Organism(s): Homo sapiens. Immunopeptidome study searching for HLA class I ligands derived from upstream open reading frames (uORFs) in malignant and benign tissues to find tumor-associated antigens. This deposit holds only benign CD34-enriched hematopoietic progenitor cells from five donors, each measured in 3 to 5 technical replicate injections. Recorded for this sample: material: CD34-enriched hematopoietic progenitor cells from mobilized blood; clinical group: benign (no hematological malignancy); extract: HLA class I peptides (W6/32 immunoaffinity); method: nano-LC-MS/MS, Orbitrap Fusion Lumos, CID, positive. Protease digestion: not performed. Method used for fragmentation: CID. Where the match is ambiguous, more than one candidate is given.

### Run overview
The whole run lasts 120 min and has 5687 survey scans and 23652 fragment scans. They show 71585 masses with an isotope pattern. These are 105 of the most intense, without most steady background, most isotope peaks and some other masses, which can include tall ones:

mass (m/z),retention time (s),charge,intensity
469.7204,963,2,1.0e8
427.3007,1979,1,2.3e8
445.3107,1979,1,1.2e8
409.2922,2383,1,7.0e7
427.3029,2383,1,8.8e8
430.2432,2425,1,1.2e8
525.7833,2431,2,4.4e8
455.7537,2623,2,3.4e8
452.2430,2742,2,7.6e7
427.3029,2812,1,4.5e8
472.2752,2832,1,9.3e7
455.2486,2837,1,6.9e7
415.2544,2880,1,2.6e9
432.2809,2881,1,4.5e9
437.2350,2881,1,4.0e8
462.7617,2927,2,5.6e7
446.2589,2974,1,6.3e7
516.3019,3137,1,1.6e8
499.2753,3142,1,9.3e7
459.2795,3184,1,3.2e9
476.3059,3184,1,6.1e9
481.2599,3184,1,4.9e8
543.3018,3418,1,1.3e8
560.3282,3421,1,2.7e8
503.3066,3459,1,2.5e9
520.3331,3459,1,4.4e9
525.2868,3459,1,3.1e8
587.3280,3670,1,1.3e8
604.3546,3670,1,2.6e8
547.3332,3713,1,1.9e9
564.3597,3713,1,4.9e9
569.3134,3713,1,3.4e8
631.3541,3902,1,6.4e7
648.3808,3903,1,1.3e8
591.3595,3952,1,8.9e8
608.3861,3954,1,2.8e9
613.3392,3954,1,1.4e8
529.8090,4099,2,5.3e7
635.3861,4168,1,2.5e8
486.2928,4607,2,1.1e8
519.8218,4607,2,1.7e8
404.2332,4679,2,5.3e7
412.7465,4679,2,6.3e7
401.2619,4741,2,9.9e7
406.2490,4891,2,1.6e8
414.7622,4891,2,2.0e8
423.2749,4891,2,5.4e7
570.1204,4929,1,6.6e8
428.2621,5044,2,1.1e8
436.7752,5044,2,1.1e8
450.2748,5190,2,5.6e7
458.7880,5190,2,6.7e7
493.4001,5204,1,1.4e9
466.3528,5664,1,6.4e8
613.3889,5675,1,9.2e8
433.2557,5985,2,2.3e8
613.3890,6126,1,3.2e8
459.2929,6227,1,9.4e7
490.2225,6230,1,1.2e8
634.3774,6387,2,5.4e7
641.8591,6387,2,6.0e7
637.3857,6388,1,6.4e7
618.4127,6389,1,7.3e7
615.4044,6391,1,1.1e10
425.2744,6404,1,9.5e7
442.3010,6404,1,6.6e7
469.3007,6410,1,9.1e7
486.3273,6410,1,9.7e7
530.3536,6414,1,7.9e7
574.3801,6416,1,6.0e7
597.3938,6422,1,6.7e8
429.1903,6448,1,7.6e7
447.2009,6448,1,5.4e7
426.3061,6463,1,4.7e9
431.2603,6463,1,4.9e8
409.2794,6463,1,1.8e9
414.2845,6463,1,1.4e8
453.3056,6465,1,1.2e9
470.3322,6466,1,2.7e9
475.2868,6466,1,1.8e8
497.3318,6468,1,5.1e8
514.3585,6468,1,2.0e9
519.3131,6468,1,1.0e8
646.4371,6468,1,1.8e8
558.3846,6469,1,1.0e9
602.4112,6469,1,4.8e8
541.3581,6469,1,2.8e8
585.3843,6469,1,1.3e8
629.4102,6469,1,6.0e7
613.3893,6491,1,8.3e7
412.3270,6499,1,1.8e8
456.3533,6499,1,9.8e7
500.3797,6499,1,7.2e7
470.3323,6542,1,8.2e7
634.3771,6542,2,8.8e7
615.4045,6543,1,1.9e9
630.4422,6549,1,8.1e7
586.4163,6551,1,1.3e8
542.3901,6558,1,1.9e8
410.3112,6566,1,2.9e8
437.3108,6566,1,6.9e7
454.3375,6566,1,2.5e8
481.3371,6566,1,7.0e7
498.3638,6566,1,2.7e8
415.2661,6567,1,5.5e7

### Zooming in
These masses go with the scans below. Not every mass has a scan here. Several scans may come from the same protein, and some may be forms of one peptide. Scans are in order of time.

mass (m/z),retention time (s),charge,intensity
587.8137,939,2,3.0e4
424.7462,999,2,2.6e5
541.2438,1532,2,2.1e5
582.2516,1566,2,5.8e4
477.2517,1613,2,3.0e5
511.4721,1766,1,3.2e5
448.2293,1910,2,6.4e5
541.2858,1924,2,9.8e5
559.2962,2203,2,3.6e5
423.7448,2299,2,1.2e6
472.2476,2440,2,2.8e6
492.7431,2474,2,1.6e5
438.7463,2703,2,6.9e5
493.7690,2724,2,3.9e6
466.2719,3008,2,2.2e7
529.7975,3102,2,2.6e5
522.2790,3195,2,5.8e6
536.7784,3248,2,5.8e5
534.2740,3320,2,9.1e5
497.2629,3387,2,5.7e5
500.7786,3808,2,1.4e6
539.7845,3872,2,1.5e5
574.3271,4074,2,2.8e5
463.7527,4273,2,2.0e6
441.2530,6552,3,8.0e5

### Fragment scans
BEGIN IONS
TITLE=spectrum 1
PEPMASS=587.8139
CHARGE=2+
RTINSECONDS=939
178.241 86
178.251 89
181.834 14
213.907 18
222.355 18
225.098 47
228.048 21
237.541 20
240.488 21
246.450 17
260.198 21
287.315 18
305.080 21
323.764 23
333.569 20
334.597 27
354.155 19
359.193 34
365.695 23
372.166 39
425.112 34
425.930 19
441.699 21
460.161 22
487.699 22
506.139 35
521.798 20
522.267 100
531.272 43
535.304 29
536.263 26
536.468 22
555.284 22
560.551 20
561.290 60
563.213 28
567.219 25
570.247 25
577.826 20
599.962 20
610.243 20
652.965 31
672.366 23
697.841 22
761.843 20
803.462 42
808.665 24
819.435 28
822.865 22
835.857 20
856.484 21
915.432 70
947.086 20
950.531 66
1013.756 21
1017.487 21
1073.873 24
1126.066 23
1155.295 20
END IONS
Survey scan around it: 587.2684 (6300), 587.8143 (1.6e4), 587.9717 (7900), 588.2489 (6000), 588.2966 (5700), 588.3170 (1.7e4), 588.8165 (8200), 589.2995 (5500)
Top candidate: SHFKQSAEKL
Estimated confidence: 90%
From: Nucleolar RNA helicase 2 (DDX21, Q9NR30)
Identified fragments: 522.27 is b9^2; 915.43 is b8; 950.53 is y8; 225.10 is b2; 803.46 is y7; 372.17 is b3; 260.20 is y2; 354.16 is b3-18

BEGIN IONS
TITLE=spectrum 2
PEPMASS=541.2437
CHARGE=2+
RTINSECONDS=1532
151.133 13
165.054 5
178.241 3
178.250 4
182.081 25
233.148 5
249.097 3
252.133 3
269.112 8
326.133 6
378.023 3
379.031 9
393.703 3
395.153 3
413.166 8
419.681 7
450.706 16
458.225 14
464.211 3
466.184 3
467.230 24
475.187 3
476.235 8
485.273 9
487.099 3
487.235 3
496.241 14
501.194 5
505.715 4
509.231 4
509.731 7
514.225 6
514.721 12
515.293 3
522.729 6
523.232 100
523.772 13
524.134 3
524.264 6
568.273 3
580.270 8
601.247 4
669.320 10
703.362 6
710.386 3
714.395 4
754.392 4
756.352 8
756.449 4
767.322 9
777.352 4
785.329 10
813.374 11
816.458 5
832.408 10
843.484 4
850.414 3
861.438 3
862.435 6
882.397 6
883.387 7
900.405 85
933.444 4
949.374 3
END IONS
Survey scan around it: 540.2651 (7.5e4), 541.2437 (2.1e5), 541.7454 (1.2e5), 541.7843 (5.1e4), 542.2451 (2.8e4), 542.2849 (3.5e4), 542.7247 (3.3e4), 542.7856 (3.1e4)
Top candidate: QPAPSSTSGSY
Estimated confidence: 99%
From: RNA-binding protein FUS (FUS, P35637)
Identified fragments: 900.41 is b10; 182.08 is y1; 813.37 is b9; 785.33 is y8; 669.32 is b7; 767.32 is y8-18; 413.17 is y4; 756.35 is b8; 269.11 is y2; 883.39 is b10-17; 326.13 is y3; 882.40 is b10-18; 601.25 is y6; 395.15 is y4-18; 464.21 is b5-17; 568.27 is b6

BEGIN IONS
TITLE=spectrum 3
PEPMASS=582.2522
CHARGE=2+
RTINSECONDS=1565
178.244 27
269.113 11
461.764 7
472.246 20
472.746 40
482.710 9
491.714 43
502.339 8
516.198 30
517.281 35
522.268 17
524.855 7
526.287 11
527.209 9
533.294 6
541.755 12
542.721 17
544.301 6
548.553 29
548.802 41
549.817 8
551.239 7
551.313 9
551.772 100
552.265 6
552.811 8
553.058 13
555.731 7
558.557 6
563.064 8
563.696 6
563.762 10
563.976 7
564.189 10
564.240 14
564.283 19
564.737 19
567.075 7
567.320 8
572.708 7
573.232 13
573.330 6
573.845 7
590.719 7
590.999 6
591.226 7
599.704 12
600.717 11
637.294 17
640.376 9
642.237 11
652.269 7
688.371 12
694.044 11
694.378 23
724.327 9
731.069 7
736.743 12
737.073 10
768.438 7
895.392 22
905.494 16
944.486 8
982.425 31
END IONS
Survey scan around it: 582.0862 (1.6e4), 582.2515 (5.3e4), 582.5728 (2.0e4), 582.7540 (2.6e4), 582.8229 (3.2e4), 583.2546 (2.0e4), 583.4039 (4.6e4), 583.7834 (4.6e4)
Top candidate: HAVDVDSGNSY
Estimated confidence: 99%
From: Misshapen-like kinase 1 (MINK1, Q8N4C8)
Identified fragments: 491.71 is b10^2; 982.43 is b10; 895.39 is b9; 637.29 is b6; 522.27 is b5; 642.24 is y6; 269.11 is y2; 482.71 is b10-18^2; 724.33 is b7; 527.21 is y5

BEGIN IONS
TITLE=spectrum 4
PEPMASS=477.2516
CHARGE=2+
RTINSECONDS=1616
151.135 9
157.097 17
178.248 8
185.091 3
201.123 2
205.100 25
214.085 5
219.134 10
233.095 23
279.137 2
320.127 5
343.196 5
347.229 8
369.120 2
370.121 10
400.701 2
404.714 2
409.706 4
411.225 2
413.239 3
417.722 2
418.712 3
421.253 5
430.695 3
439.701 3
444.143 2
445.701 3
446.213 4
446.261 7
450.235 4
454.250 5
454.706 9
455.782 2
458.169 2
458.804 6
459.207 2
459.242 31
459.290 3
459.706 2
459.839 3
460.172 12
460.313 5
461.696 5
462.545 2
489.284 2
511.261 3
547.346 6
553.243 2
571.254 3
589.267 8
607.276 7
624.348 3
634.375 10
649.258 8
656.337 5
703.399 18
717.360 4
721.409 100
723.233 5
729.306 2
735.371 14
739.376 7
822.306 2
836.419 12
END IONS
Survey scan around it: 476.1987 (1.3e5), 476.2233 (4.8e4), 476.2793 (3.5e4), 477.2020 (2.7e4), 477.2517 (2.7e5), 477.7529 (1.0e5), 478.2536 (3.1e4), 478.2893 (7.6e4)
Top candidate: TMSSSIKTV
Estimated confidence: 99%
From: Core histone macro-H2A.1 (MACROH2A1, O75367)
Identified fragments: 721.41 is y7; 205.10 is a2; 233.10 is b2; 703.40 is y7-18; 735.37 is b7; 836.42 is b8; 634.38 is y6; 219.13 is y2; 589.27 is b6-18; 347.23 is y3; 607.28 is b6; 547.35 is y5; 460.31 is y4; 320.13 is b3; 717.36 is b7-18; 409.71 is b8-18^2; 418.71 is b8^2; 201.12 is y2-18; 417.72 is y8-18^2

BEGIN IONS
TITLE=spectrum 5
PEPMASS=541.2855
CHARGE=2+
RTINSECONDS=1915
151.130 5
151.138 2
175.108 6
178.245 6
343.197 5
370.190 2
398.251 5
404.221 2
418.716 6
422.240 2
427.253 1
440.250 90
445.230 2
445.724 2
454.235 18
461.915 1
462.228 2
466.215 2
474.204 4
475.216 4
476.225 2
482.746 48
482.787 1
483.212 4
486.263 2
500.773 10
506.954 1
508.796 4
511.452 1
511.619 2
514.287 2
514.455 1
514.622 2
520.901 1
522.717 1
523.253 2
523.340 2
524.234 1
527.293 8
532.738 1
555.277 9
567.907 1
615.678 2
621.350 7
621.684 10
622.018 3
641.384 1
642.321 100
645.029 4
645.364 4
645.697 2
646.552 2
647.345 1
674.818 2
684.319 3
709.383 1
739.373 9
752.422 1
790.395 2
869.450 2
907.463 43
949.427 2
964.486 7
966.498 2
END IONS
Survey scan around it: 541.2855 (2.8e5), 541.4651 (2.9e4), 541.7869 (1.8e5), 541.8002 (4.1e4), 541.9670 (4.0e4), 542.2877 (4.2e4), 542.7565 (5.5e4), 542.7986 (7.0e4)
Top candidate: RLQEDPPAGV
Estimated confidence: 99%
From: Ubiquitin-conjugating enzyme E2 A (UBE2A, P49459)
Identified fragments: 642.32 is b5; 440.25 is y5; 482.75 is b9^2; 907.46 is b8; 454.24 is b8^2; 739.37 is b6; 555.28 is y6; 527.29 is b4; 964.49 is b9; 418.72 is b7^2; 175.11 is y2; 343.20 is y4; 398.25 is b3; 684.32 is y7; 370.19 is b6^2; 445.23 is b8-18^2; 445.72 is b8-17^2

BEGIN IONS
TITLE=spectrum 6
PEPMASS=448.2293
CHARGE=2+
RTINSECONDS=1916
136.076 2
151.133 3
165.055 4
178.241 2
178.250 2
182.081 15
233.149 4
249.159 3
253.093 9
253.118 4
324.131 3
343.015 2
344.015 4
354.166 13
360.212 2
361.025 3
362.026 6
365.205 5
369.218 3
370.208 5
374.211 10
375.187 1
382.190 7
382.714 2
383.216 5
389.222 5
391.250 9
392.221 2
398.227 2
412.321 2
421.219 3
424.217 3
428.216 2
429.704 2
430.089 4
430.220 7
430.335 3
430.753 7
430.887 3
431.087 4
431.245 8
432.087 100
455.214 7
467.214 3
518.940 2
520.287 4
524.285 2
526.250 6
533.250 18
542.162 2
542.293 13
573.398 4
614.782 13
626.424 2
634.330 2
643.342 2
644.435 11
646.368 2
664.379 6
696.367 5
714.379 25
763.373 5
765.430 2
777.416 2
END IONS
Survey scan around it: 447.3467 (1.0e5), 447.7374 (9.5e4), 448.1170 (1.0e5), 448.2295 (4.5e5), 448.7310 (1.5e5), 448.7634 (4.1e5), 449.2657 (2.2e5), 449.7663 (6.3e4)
Top candidate: LAGQATTAY
Estimated confidence: 99%
From: HLA class II histocompatibility antigen gamma chain (CD74, P04233)
Identified fragments: 714.38 is b8; 182.08 is y1; 542.29 is b6; 354.17 is y3; 455.21 is y4; 526.25 is y5; 370.21 is b4; 696.37 is b8-18; 253.12 is y2; 424.22 is b5-17; 136.08 is imm(Y); 524.29 is b6-18; 643.34 is b7
Apparently also in the isolation window: DHAKVLTL (2+, m/z 448.76): 233.15 is y2; 253.09 is b2; 324.13 is b3; 573.40 is y5; 644.44 is y6; 664.38 is b6; 765.43 is b7

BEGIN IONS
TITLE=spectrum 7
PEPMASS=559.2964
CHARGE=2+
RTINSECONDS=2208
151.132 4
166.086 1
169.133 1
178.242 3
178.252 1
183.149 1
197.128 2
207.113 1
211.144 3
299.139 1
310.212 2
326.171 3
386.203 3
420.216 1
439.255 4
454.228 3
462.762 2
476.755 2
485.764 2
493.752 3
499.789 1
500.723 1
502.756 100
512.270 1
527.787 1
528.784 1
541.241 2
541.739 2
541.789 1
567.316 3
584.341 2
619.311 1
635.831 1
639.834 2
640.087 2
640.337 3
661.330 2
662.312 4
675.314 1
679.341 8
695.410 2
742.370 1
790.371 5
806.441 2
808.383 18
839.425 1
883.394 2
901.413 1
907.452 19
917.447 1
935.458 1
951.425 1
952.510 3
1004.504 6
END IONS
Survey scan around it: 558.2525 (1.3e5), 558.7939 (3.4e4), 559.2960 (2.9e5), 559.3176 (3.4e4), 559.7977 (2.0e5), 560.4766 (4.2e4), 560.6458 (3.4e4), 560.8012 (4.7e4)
Top candidate: IPVEQKEGAF
Estimated confidence: 99%
From: Nucleolar RNA helicase 2 (DDX21, Q9NR30)
Identified fragments: 502.76 is y9^2; 907.45 is y8; 808.38 is y7; 679.34 is y6; 1004.50 is y9; 790.37 is y7-18; 662.31 is y6-17; 439.26 is b4; 454.23 is y8^2; 386.20 is int EQK; 567.32 is b5; 952.51 is b9; 211.14 is b2; 326.17 is int PVE; 493.75 is y9-18^2; 476.76 is b9^2; 661.33 is y6-18; 310.21 is b3; 695.41 is b6; 197.13 is int PV; 806.44 is b7-18; 169.13 is int PV-28; 183.15 is a2; 166.09 is y1

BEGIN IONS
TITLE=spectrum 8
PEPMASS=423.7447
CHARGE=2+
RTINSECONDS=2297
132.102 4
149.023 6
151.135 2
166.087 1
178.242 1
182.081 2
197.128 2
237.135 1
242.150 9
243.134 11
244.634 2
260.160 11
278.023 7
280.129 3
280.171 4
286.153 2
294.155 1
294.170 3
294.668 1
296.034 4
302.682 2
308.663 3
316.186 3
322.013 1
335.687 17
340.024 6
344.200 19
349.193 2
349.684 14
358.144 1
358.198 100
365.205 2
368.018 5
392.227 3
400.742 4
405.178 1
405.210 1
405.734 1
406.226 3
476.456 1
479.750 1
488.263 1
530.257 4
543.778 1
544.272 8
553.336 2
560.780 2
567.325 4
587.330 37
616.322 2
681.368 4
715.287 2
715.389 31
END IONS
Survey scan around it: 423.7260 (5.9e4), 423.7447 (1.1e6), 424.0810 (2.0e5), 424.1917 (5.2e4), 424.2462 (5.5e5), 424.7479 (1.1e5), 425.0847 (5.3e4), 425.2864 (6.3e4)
Top candidate: VHGPPVQL
Estimated confidence: 99%
From: Protein KRI1 homolog (KRI1, Q8N9T8)
Identified fragments: 358.20 is b7^2; 587.33 is b6; 715.39 is b7; 349.68 is b7-17^2; 243.13 is y2-17; 260.16 is y2; 242.15 is y2-18; 132.10 is y1; 294.17 is b6^2; 349.19 is b7-18^2; 244.63 is b5^2; 553.34 is y5; 197.13 is int PV; 237.14 is b2; 294.16 is b3; 488.26 is b5

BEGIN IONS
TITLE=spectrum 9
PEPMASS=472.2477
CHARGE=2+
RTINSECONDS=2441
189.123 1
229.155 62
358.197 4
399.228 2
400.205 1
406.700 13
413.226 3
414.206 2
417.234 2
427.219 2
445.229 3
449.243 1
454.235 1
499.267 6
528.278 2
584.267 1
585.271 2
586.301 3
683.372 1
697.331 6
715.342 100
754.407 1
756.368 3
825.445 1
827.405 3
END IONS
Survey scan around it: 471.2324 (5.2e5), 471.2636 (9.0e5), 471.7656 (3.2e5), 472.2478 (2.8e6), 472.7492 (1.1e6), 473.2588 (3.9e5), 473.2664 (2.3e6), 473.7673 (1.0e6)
Top candidate: HYVVSEPL
Estimated confidence: 99%
From: Deoxyribonuclease-1 (DNASE1, P24855)
Identified fragments: 715.34 is b6; 229.16 is y2; 406.70 is b7^2; 697.33 is b6-18; 499.27 is b4; 358.20 is y3; 445.23 is y4; 586.30 is b5; 427.22 is y4-18; 449.24 is int YVVS

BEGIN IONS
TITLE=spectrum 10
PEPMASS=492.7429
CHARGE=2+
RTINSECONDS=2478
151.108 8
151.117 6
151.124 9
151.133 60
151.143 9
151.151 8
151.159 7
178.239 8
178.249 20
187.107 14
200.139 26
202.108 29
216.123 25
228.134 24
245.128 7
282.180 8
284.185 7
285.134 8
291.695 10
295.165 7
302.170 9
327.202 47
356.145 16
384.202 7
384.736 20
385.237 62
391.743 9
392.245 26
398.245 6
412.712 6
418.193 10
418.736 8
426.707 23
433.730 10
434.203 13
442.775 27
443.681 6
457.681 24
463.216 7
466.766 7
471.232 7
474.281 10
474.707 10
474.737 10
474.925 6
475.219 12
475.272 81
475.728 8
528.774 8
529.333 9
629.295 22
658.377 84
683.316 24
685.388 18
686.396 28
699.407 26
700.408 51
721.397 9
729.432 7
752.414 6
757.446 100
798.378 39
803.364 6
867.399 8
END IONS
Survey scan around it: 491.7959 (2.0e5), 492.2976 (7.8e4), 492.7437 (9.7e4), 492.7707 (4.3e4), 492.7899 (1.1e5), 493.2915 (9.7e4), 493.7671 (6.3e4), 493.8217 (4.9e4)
Top candidate: FHVSPDPSV
Estimated confidence: 90%
From: Disintegrin and metalloproteinase domain-containing protein 8 (ADAM8, P78325)
Identified fragments: 683.32 is b6; 187.11 is y2-18; 434.20 is b8^2; 302.17 is y3; 867.40 is b8; 285.13 is b2; 384.20 is b3; 471.23 is b4

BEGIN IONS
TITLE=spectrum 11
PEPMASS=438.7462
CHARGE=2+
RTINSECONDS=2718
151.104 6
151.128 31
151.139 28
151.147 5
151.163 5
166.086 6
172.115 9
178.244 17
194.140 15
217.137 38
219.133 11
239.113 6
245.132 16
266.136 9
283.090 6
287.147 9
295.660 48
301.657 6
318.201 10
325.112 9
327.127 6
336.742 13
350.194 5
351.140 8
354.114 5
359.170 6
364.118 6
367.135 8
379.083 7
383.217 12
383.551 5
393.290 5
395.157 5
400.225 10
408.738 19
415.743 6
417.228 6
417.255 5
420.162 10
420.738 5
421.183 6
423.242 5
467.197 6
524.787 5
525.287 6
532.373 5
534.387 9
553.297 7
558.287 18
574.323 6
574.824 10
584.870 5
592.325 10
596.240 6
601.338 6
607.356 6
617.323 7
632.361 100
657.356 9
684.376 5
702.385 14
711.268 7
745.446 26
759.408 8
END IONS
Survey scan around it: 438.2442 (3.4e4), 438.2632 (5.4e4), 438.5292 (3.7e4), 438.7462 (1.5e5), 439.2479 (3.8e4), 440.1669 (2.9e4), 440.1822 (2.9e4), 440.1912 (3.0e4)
Top candidate: MLDKLTGV
Estimated confidence: 99%
From: Small ribosomal subunit protein eS4, X isoform (RPS4X, P62701) (or a close relative)
Identified fragments: 632.36 is y6; 217.14 is a2; 745.45 is y7; 245.13 is b2; 702.39 is b6; 759.41 is b7; 601.34 is b5; 684.38 is b6-18

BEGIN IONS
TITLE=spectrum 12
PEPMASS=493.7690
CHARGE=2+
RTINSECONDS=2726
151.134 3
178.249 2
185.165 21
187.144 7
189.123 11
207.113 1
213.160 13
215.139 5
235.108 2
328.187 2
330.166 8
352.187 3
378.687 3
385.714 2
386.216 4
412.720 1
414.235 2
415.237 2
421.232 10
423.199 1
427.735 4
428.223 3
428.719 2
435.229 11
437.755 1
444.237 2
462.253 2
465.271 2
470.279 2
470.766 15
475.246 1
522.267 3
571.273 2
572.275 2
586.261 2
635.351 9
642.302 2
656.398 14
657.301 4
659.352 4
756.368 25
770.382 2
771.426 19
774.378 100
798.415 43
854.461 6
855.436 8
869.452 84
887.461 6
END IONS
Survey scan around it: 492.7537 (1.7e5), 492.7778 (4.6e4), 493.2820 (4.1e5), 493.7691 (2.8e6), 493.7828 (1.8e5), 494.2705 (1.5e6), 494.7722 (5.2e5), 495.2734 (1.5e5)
Top candidate: VIDGHIYAV
Estimated confidence: 99%
From: Kelch-like ECH-associated protein 1 (KEAP1, Q14145)
Identified fragments: 774.38 is y7; 869.45 is b8; 798.42 is b7; 756.37 is y7-18; 185.17 is a2; 213.16 is b2; 435.23 is b8^2; 189.12 is y2; 635.35 is b6; 887.46 is y8; 659.35 is y6; 522.27 is b5; 352.19 is y3; 378.69 is y7-18^2; 235.11 is int YA; 328.19 is b3; 465.27 is y4; 444.24 is y8^2; 423.20 is int IDGH; 207.11 is int YA-28

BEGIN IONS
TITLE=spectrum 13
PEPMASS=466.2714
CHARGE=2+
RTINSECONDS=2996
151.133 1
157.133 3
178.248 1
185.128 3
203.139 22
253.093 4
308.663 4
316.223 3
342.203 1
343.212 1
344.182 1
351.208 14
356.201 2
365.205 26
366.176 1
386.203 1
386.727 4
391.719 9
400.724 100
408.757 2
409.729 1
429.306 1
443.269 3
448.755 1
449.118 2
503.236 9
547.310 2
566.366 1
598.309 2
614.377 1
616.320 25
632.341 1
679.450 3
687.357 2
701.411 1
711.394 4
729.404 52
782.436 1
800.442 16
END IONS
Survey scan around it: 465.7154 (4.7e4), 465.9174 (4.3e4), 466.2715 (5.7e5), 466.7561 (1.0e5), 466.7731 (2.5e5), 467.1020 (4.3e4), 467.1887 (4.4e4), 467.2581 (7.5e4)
Top candidate: DHIHIIAL
Estimated confidence: 99%
From: Ubiquitin thioesterase OTUB1 (OTUB1, Q96FW1)
Identified fragments: 400.72 is b7^2; 729.40 is b6; 365.21 is b6^2; 616.32 is b5; 203.14 is y2; 800.44 is b7; 391.72 is b7-18^2; 503.24 is b4; 711.39 is b6-18; 253.09 is b2; 308.66 is b5^2; 316.22 is y3; 679.45 is y6; 185.13 is y2-18; 408.76 is y7^2; 598.31 is b5-18; 356.20 is b6-18^2; 366.18 is b3; 782.44 is b7-18; 701.41 is a6; 566.37 is y5; 429.31 is y4

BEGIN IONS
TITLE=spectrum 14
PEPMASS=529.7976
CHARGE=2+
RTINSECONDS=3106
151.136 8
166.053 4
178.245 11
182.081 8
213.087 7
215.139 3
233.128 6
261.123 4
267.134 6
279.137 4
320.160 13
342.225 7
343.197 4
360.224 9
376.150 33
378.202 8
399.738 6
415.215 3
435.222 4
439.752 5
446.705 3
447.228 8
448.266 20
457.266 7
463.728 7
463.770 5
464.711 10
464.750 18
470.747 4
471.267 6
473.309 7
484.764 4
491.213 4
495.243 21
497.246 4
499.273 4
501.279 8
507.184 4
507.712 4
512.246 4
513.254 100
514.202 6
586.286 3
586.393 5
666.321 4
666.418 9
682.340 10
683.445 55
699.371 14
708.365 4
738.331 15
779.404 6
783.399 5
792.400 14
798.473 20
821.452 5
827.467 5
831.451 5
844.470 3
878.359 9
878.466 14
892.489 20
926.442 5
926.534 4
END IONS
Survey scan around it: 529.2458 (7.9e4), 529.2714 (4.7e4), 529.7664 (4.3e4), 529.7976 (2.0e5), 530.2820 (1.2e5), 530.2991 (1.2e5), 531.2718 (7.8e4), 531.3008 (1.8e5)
Top candidate: YPDPLIKVN
Estimated confidence: 99%
From: Small ribosomal subunit protein eS4, X isoform (RPS4X, P62701) (or a close relative)
Identified fragments: 683.45 is y6; 376.15 is b3; 448.27 is y8^2; 798.47 is y7; 699.37 is b6; 360.22 is y3; 666.42 is y6-17; 342.23 is y6^2; 473.31 is y4; 399.74 is y7^2; 233.13 is a2; 827.47 is b7; 586.39 is y5; 463.77 is b8^2; 439.75 is y8-17^2; 343.20 is y3-17; 926.53 is b8; 261.12 is b2; 586.29 is b5

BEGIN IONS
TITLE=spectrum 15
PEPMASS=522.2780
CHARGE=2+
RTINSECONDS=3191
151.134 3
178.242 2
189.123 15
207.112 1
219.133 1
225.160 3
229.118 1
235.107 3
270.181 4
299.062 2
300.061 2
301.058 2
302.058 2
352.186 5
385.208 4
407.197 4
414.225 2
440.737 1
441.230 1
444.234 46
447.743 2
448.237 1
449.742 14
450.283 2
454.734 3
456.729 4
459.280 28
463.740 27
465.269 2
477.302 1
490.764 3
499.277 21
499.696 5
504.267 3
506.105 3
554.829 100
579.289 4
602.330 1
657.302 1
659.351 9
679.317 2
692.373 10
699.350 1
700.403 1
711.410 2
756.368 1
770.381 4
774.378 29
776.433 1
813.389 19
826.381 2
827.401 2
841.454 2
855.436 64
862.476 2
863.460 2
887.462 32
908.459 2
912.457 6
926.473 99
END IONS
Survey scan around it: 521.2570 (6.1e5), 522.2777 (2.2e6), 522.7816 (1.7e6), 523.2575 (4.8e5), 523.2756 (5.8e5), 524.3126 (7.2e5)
Relative to scan 12, this peptide measures about 57.02 Da heavier. The peaks in common include that scan's y2, y3, y4, y6, y7, y8 and y8^2. Moved by the same mass: that scan's b2 to 270.18 (b3 here), b3 to 385.21 (b4 here), b5 to 579.29 (b6 here), b6 to 692.37 (b7 here), b7 to 855.44 (b8 here).
Top candidate: GVIDGHIYAV
Estimated confidence: 99%
From: Kelch-like ECH-associated protein 1 (KEAP1, Q14145)
Identified fragments: 926.47 is b9; 855.44 is b8; 444.23 is y8^2; 887.46 is y8; 774.38 is y7; 463.74 is b9^2; 189.12 is y2; 692.37 is b7; 659.35 is y6; 352.19 is y3; 579.29 is b6; 385.21 is b4; 270.18 is b3; 235.11 is int YA; 454.73 is b9-18^2; 465.27 is y4; 908.46 is b9-18; 756.37 is y7-18; 229.12 is int ID; 207.11 is int YA-28; 602.33 is y5

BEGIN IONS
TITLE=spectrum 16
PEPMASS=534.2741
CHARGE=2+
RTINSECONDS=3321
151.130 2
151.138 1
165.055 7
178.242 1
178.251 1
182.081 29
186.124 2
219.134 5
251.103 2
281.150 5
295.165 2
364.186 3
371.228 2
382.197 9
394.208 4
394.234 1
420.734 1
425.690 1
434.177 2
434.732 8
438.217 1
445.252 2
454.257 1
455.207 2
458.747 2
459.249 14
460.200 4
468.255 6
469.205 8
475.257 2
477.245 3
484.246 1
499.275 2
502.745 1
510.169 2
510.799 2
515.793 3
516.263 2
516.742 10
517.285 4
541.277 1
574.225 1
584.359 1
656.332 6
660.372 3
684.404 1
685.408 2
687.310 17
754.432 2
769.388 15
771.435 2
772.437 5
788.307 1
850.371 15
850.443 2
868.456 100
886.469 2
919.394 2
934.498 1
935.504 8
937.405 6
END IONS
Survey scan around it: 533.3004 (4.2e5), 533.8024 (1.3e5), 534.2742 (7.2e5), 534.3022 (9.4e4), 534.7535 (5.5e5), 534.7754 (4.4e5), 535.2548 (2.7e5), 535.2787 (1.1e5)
Top candidate: EPGKFDLVY
Estimated confidence: 99%
From: Coilin (COIL, P38432)
Identified fragments: 868.46 is b8-18; 182.08 is y1; 769.39 is b7-18; 434.73 is b8-18^2; 656.33 is y5; 281.15 is y2; 394.21 is b7^2; 886.47 is b8; 475.26 is int FDLV; 186.12 is int GK; 541.28 is b5-18; 394.23 is y3
Apparently also in the isolation window: RLLEATSYL (2+, m/z 533.30): 295.17 is y2; 382.20 is y3; 684.40 is b6; 771.44 is b7; 934.50 is b8

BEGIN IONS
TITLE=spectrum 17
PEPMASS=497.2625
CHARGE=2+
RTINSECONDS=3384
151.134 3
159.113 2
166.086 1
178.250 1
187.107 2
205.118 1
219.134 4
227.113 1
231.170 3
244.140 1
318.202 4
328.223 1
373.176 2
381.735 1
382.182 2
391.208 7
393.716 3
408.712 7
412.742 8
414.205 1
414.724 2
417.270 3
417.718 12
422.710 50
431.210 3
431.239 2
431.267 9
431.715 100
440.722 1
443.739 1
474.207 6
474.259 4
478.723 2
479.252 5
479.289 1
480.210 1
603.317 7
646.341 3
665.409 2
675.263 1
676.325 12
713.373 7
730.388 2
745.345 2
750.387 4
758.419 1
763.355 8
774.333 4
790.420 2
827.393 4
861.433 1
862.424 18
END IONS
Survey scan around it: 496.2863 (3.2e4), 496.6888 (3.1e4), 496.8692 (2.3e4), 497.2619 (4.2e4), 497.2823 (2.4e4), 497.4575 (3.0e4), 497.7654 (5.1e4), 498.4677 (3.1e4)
Top candidate: SRFPGMSVL
Estimated confidence: 99%
From: Protein FAM124B (FAM124B, Q9H5Z6)
Identified fragments: 431.72 is b8^2; 422.71 is b8-18^2; 862.42 is b8; 676.33 is b6; 763.36 is b7; 603.32 is y6; 391.21 is b3; 750.39 is y7; 318.20 is y3; 231.17 is y2; 373.18 is b7-18^2; 745.35 is b7-18; 159.11 is int SV-28; 382.18 is b7^2; 187.11 is int SV; 244.14 is b2; 227.11 is b2-17

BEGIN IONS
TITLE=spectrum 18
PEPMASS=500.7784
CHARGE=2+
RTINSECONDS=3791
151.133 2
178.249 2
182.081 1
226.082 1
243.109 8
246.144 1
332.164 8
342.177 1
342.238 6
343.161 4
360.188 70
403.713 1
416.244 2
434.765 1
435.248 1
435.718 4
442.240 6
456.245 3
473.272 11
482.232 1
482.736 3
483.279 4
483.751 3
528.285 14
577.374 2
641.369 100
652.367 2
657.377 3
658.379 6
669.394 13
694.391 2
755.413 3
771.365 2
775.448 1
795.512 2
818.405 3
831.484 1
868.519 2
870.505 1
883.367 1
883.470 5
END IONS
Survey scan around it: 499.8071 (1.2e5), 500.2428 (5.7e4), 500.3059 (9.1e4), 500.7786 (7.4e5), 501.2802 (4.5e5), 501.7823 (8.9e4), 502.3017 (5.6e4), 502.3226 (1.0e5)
Top candidate: ALM[Oxidation]PVLNQV
Estimated confidence: 99%
From: Exosome complex component MTR3 (EXOSC6, Q5RKV6)
Identified fragments: 641.37 is b6; 360.19 is y3; 528.29 is b5; 669.39 is y6; 473.27 is y4; 332.16 is b3; 243.11 is int NQ; 883.47 is b8; 343.16 is y3-17; 456.25 is y4-17; 755.41 is b7; 652.37 is y6-17; 577.37 is b6-64; 342.18 is y3-18; 246.14 is y2

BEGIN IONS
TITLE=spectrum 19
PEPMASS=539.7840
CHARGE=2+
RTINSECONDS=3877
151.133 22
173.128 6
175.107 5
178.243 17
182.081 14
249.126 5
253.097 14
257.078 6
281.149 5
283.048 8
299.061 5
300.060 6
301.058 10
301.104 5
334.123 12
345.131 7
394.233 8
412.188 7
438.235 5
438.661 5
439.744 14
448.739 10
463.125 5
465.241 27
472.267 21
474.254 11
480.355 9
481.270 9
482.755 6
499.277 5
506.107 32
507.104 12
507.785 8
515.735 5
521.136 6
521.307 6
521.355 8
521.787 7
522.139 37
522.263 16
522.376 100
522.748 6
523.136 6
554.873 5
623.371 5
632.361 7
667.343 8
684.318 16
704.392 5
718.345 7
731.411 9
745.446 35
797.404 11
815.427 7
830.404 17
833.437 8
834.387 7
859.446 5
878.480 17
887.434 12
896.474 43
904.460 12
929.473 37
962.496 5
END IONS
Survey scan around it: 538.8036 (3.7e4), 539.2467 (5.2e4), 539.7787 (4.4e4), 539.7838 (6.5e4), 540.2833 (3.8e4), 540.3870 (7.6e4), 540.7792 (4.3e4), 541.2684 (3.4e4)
Compared with scan 11, this peptide measures about 202.08 Da heavier. Shared peaks include that scan's y6 and y7. Shifted by that mass: that scan's b6 to 904.46 (b7 here).
Top candidate: WM[Oxidation]LDKLTGV
Estimated confidence: 90%
From: Small ribosomal subunit protein eS4, X isoform (RPS4X, P62701) (or a close relative)
Identified fragments: 745.45 is y7; 904.46 is b7; 334.12 is b2; 887.43 is b7-17; 507.79 is precursor-64^2; 632.36 is y6; 438.24 is y8-17^2; 175.11 is y2

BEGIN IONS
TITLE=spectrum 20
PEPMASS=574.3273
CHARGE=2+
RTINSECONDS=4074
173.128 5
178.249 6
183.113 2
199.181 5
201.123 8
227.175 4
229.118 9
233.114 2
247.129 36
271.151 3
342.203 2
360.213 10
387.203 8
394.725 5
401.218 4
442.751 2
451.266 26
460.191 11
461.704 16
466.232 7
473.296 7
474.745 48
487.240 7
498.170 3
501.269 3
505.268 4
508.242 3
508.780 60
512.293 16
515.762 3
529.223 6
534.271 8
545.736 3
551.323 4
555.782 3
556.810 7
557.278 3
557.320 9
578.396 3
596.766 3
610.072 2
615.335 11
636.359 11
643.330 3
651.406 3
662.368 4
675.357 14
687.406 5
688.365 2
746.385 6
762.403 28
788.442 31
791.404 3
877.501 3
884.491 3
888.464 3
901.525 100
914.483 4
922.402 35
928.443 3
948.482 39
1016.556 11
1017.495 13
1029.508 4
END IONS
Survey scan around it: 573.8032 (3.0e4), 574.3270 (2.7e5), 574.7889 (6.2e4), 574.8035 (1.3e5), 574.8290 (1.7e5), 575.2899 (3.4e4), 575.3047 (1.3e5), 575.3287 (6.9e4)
Top candidate: NRLQYLIDL
Estimated confidence: 99%
From: Large ribosomal subunit protein uL15m (MRPL15, Q9P015)
Identified fragments: 901.53 is b7; 508.78 is b8^2; 247.13 is y2; 788.44 is b6; 451.27 is b7^2; 512.29 is b4; 675.36 is b5; 636.36 is y5; 1016.56 is b8; 360.21 is y3; 229.12 is y2-18; 473.30 is y4; 394.73 is b6^2; 199.18 is int LI-28; 227.18 is int LI; 505.27 is int YLID; 877.50 is y7; 271.15 is b2; 884.49 is b7-17; 442.75 is b7-17^2; 342.20 is y3-18
Apparently also in the isolation window: SLWFKPEEL (2+, m/z 574.80): 201.12 is b2; 387.20 is b3; 487.24 is y4; 534.27 is b4; 615.34 is y5; 662.37 is b5; 762.40 is y6; 888.46 is b7; 948.48 is y7

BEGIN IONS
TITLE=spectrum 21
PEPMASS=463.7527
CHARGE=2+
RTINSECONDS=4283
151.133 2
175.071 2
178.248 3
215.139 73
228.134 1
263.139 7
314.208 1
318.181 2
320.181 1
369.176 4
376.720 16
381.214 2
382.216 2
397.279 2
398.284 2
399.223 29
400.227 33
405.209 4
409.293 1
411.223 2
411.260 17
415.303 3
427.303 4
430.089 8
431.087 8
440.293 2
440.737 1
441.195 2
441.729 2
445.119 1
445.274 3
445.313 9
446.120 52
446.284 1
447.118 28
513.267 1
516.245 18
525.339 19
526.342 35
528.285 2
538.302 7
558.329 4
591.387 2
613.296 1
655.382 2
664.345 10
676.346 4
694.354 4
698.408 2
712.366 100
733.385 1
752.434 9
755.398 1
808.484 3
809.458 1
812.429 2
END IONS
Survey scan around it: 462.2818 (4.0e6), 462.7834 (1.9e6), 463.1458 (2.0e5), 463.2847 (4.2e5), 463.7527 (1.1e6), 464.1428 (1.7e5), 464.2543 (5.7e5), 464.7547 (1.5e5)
Top candidate: SSPPFPVPV
Estimated confidence: 99%
From: Disintegrin and metalloproteinase domain-containing protein 8 (ADAM8, P78325)
Identified fragments: 712.37 is b7; 215.14 is y2; 516.25 is b5; 411.26 is y4; 752.43 is y7; 538.30 is int PPFPV; 694.35 is b7-18; 558.33 is y5; 369.18 is b4; 655.38 is y6; 175.07 is b2; 613.30 is b6; 314.21 is y3

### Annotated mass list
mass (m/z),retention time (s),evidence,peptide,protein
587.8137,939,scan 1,SHFKQSAEKL,DDX21
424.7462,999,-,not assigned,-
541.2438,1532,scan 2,QPAPSSTSGSY,FUS
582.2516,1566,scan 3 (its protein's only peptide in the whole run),HAVDVDSGNSY,MINK1 (rests on one peptide)
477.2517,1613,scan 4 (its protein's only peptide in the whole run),TMSSSIKTV,MACROH2A1 (rests on one peptide)
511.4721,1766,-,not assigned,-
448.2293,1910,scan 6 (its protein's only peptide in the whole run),LAGQATTAY,CD74 (rests on one peptide)
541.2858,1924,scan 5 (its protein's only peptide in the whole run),RLQEDPPAGV,UBE2A (rests on one peptide)
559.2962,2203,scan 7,IPVEQKEGAF,DDX21
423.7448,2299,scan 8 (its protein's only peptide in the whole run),VHGPPVQL,KRI1 (rests on one peptide)
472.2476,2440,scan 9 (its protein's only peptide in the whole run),HYVVSEPL,DNASE1 (rests on one peptide)
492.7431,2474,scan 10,FHVSPDPSV,ADAM8
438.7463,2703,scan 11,MLDKLTGV,RPS4X (or a close relative)
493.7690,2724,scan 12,VIDGHIYAV,KEAP1
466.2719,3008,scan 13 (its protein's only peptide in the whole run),DHIHIIAL,OTUB1 (rests on one peptide)
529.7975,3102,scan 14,YPDPLIKVN,RPS4X (or a close relative)
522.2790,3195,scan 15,GVIDGHIYAV,KEAP1
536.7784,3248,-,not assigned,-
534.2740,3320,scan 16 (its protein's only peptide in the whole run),EPGKFDLVY,COIL (rests on one peptide)
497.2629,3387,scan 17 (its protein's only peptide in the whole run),SRFPGMSVL,FAM124B (rests on one peptide)
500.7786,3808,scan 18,ALM[Oxidation]PVLNQV,EXOSC6
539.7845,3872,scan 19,WM[Oxidation]LDKLTGV,RPS4X (or a close relative)
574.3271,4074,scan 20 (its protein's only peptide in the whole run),NRLQYLIDL,MRPL15 (rests on one peptide)
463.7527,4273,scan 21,SSPPFPVPV,ADAM8
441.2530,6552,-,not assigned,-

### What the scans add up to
- Scans 1 and 7: 2 peptides of Nucleolar RNA helicase 2 (DDX21, Q9NR30). These scans cover residues 179-188 and 592-601 of its 783 residues.
- Scans 10 and 21: 2 peptides of Disintegrin and metalloproteinase domain-containing protein 8 (ADAM8, P78325). These scans cover residues 258-266 and 757-765 of its 824 residues.
- Scans 11, 14 and 19: 3 peptides of Small ribosomal subunit protein eS4, X isoform (RPS4X, P62701). These scans cover residues 18-26 and 149-157 of its 263 residues. Each could also come from a close relative.
- Scans 12 and 15: 2 peptides of Kelch-like ECH-associated protein 1 (KEAP1, Q14145). These scans cover residues 419-428 of its 624 residues.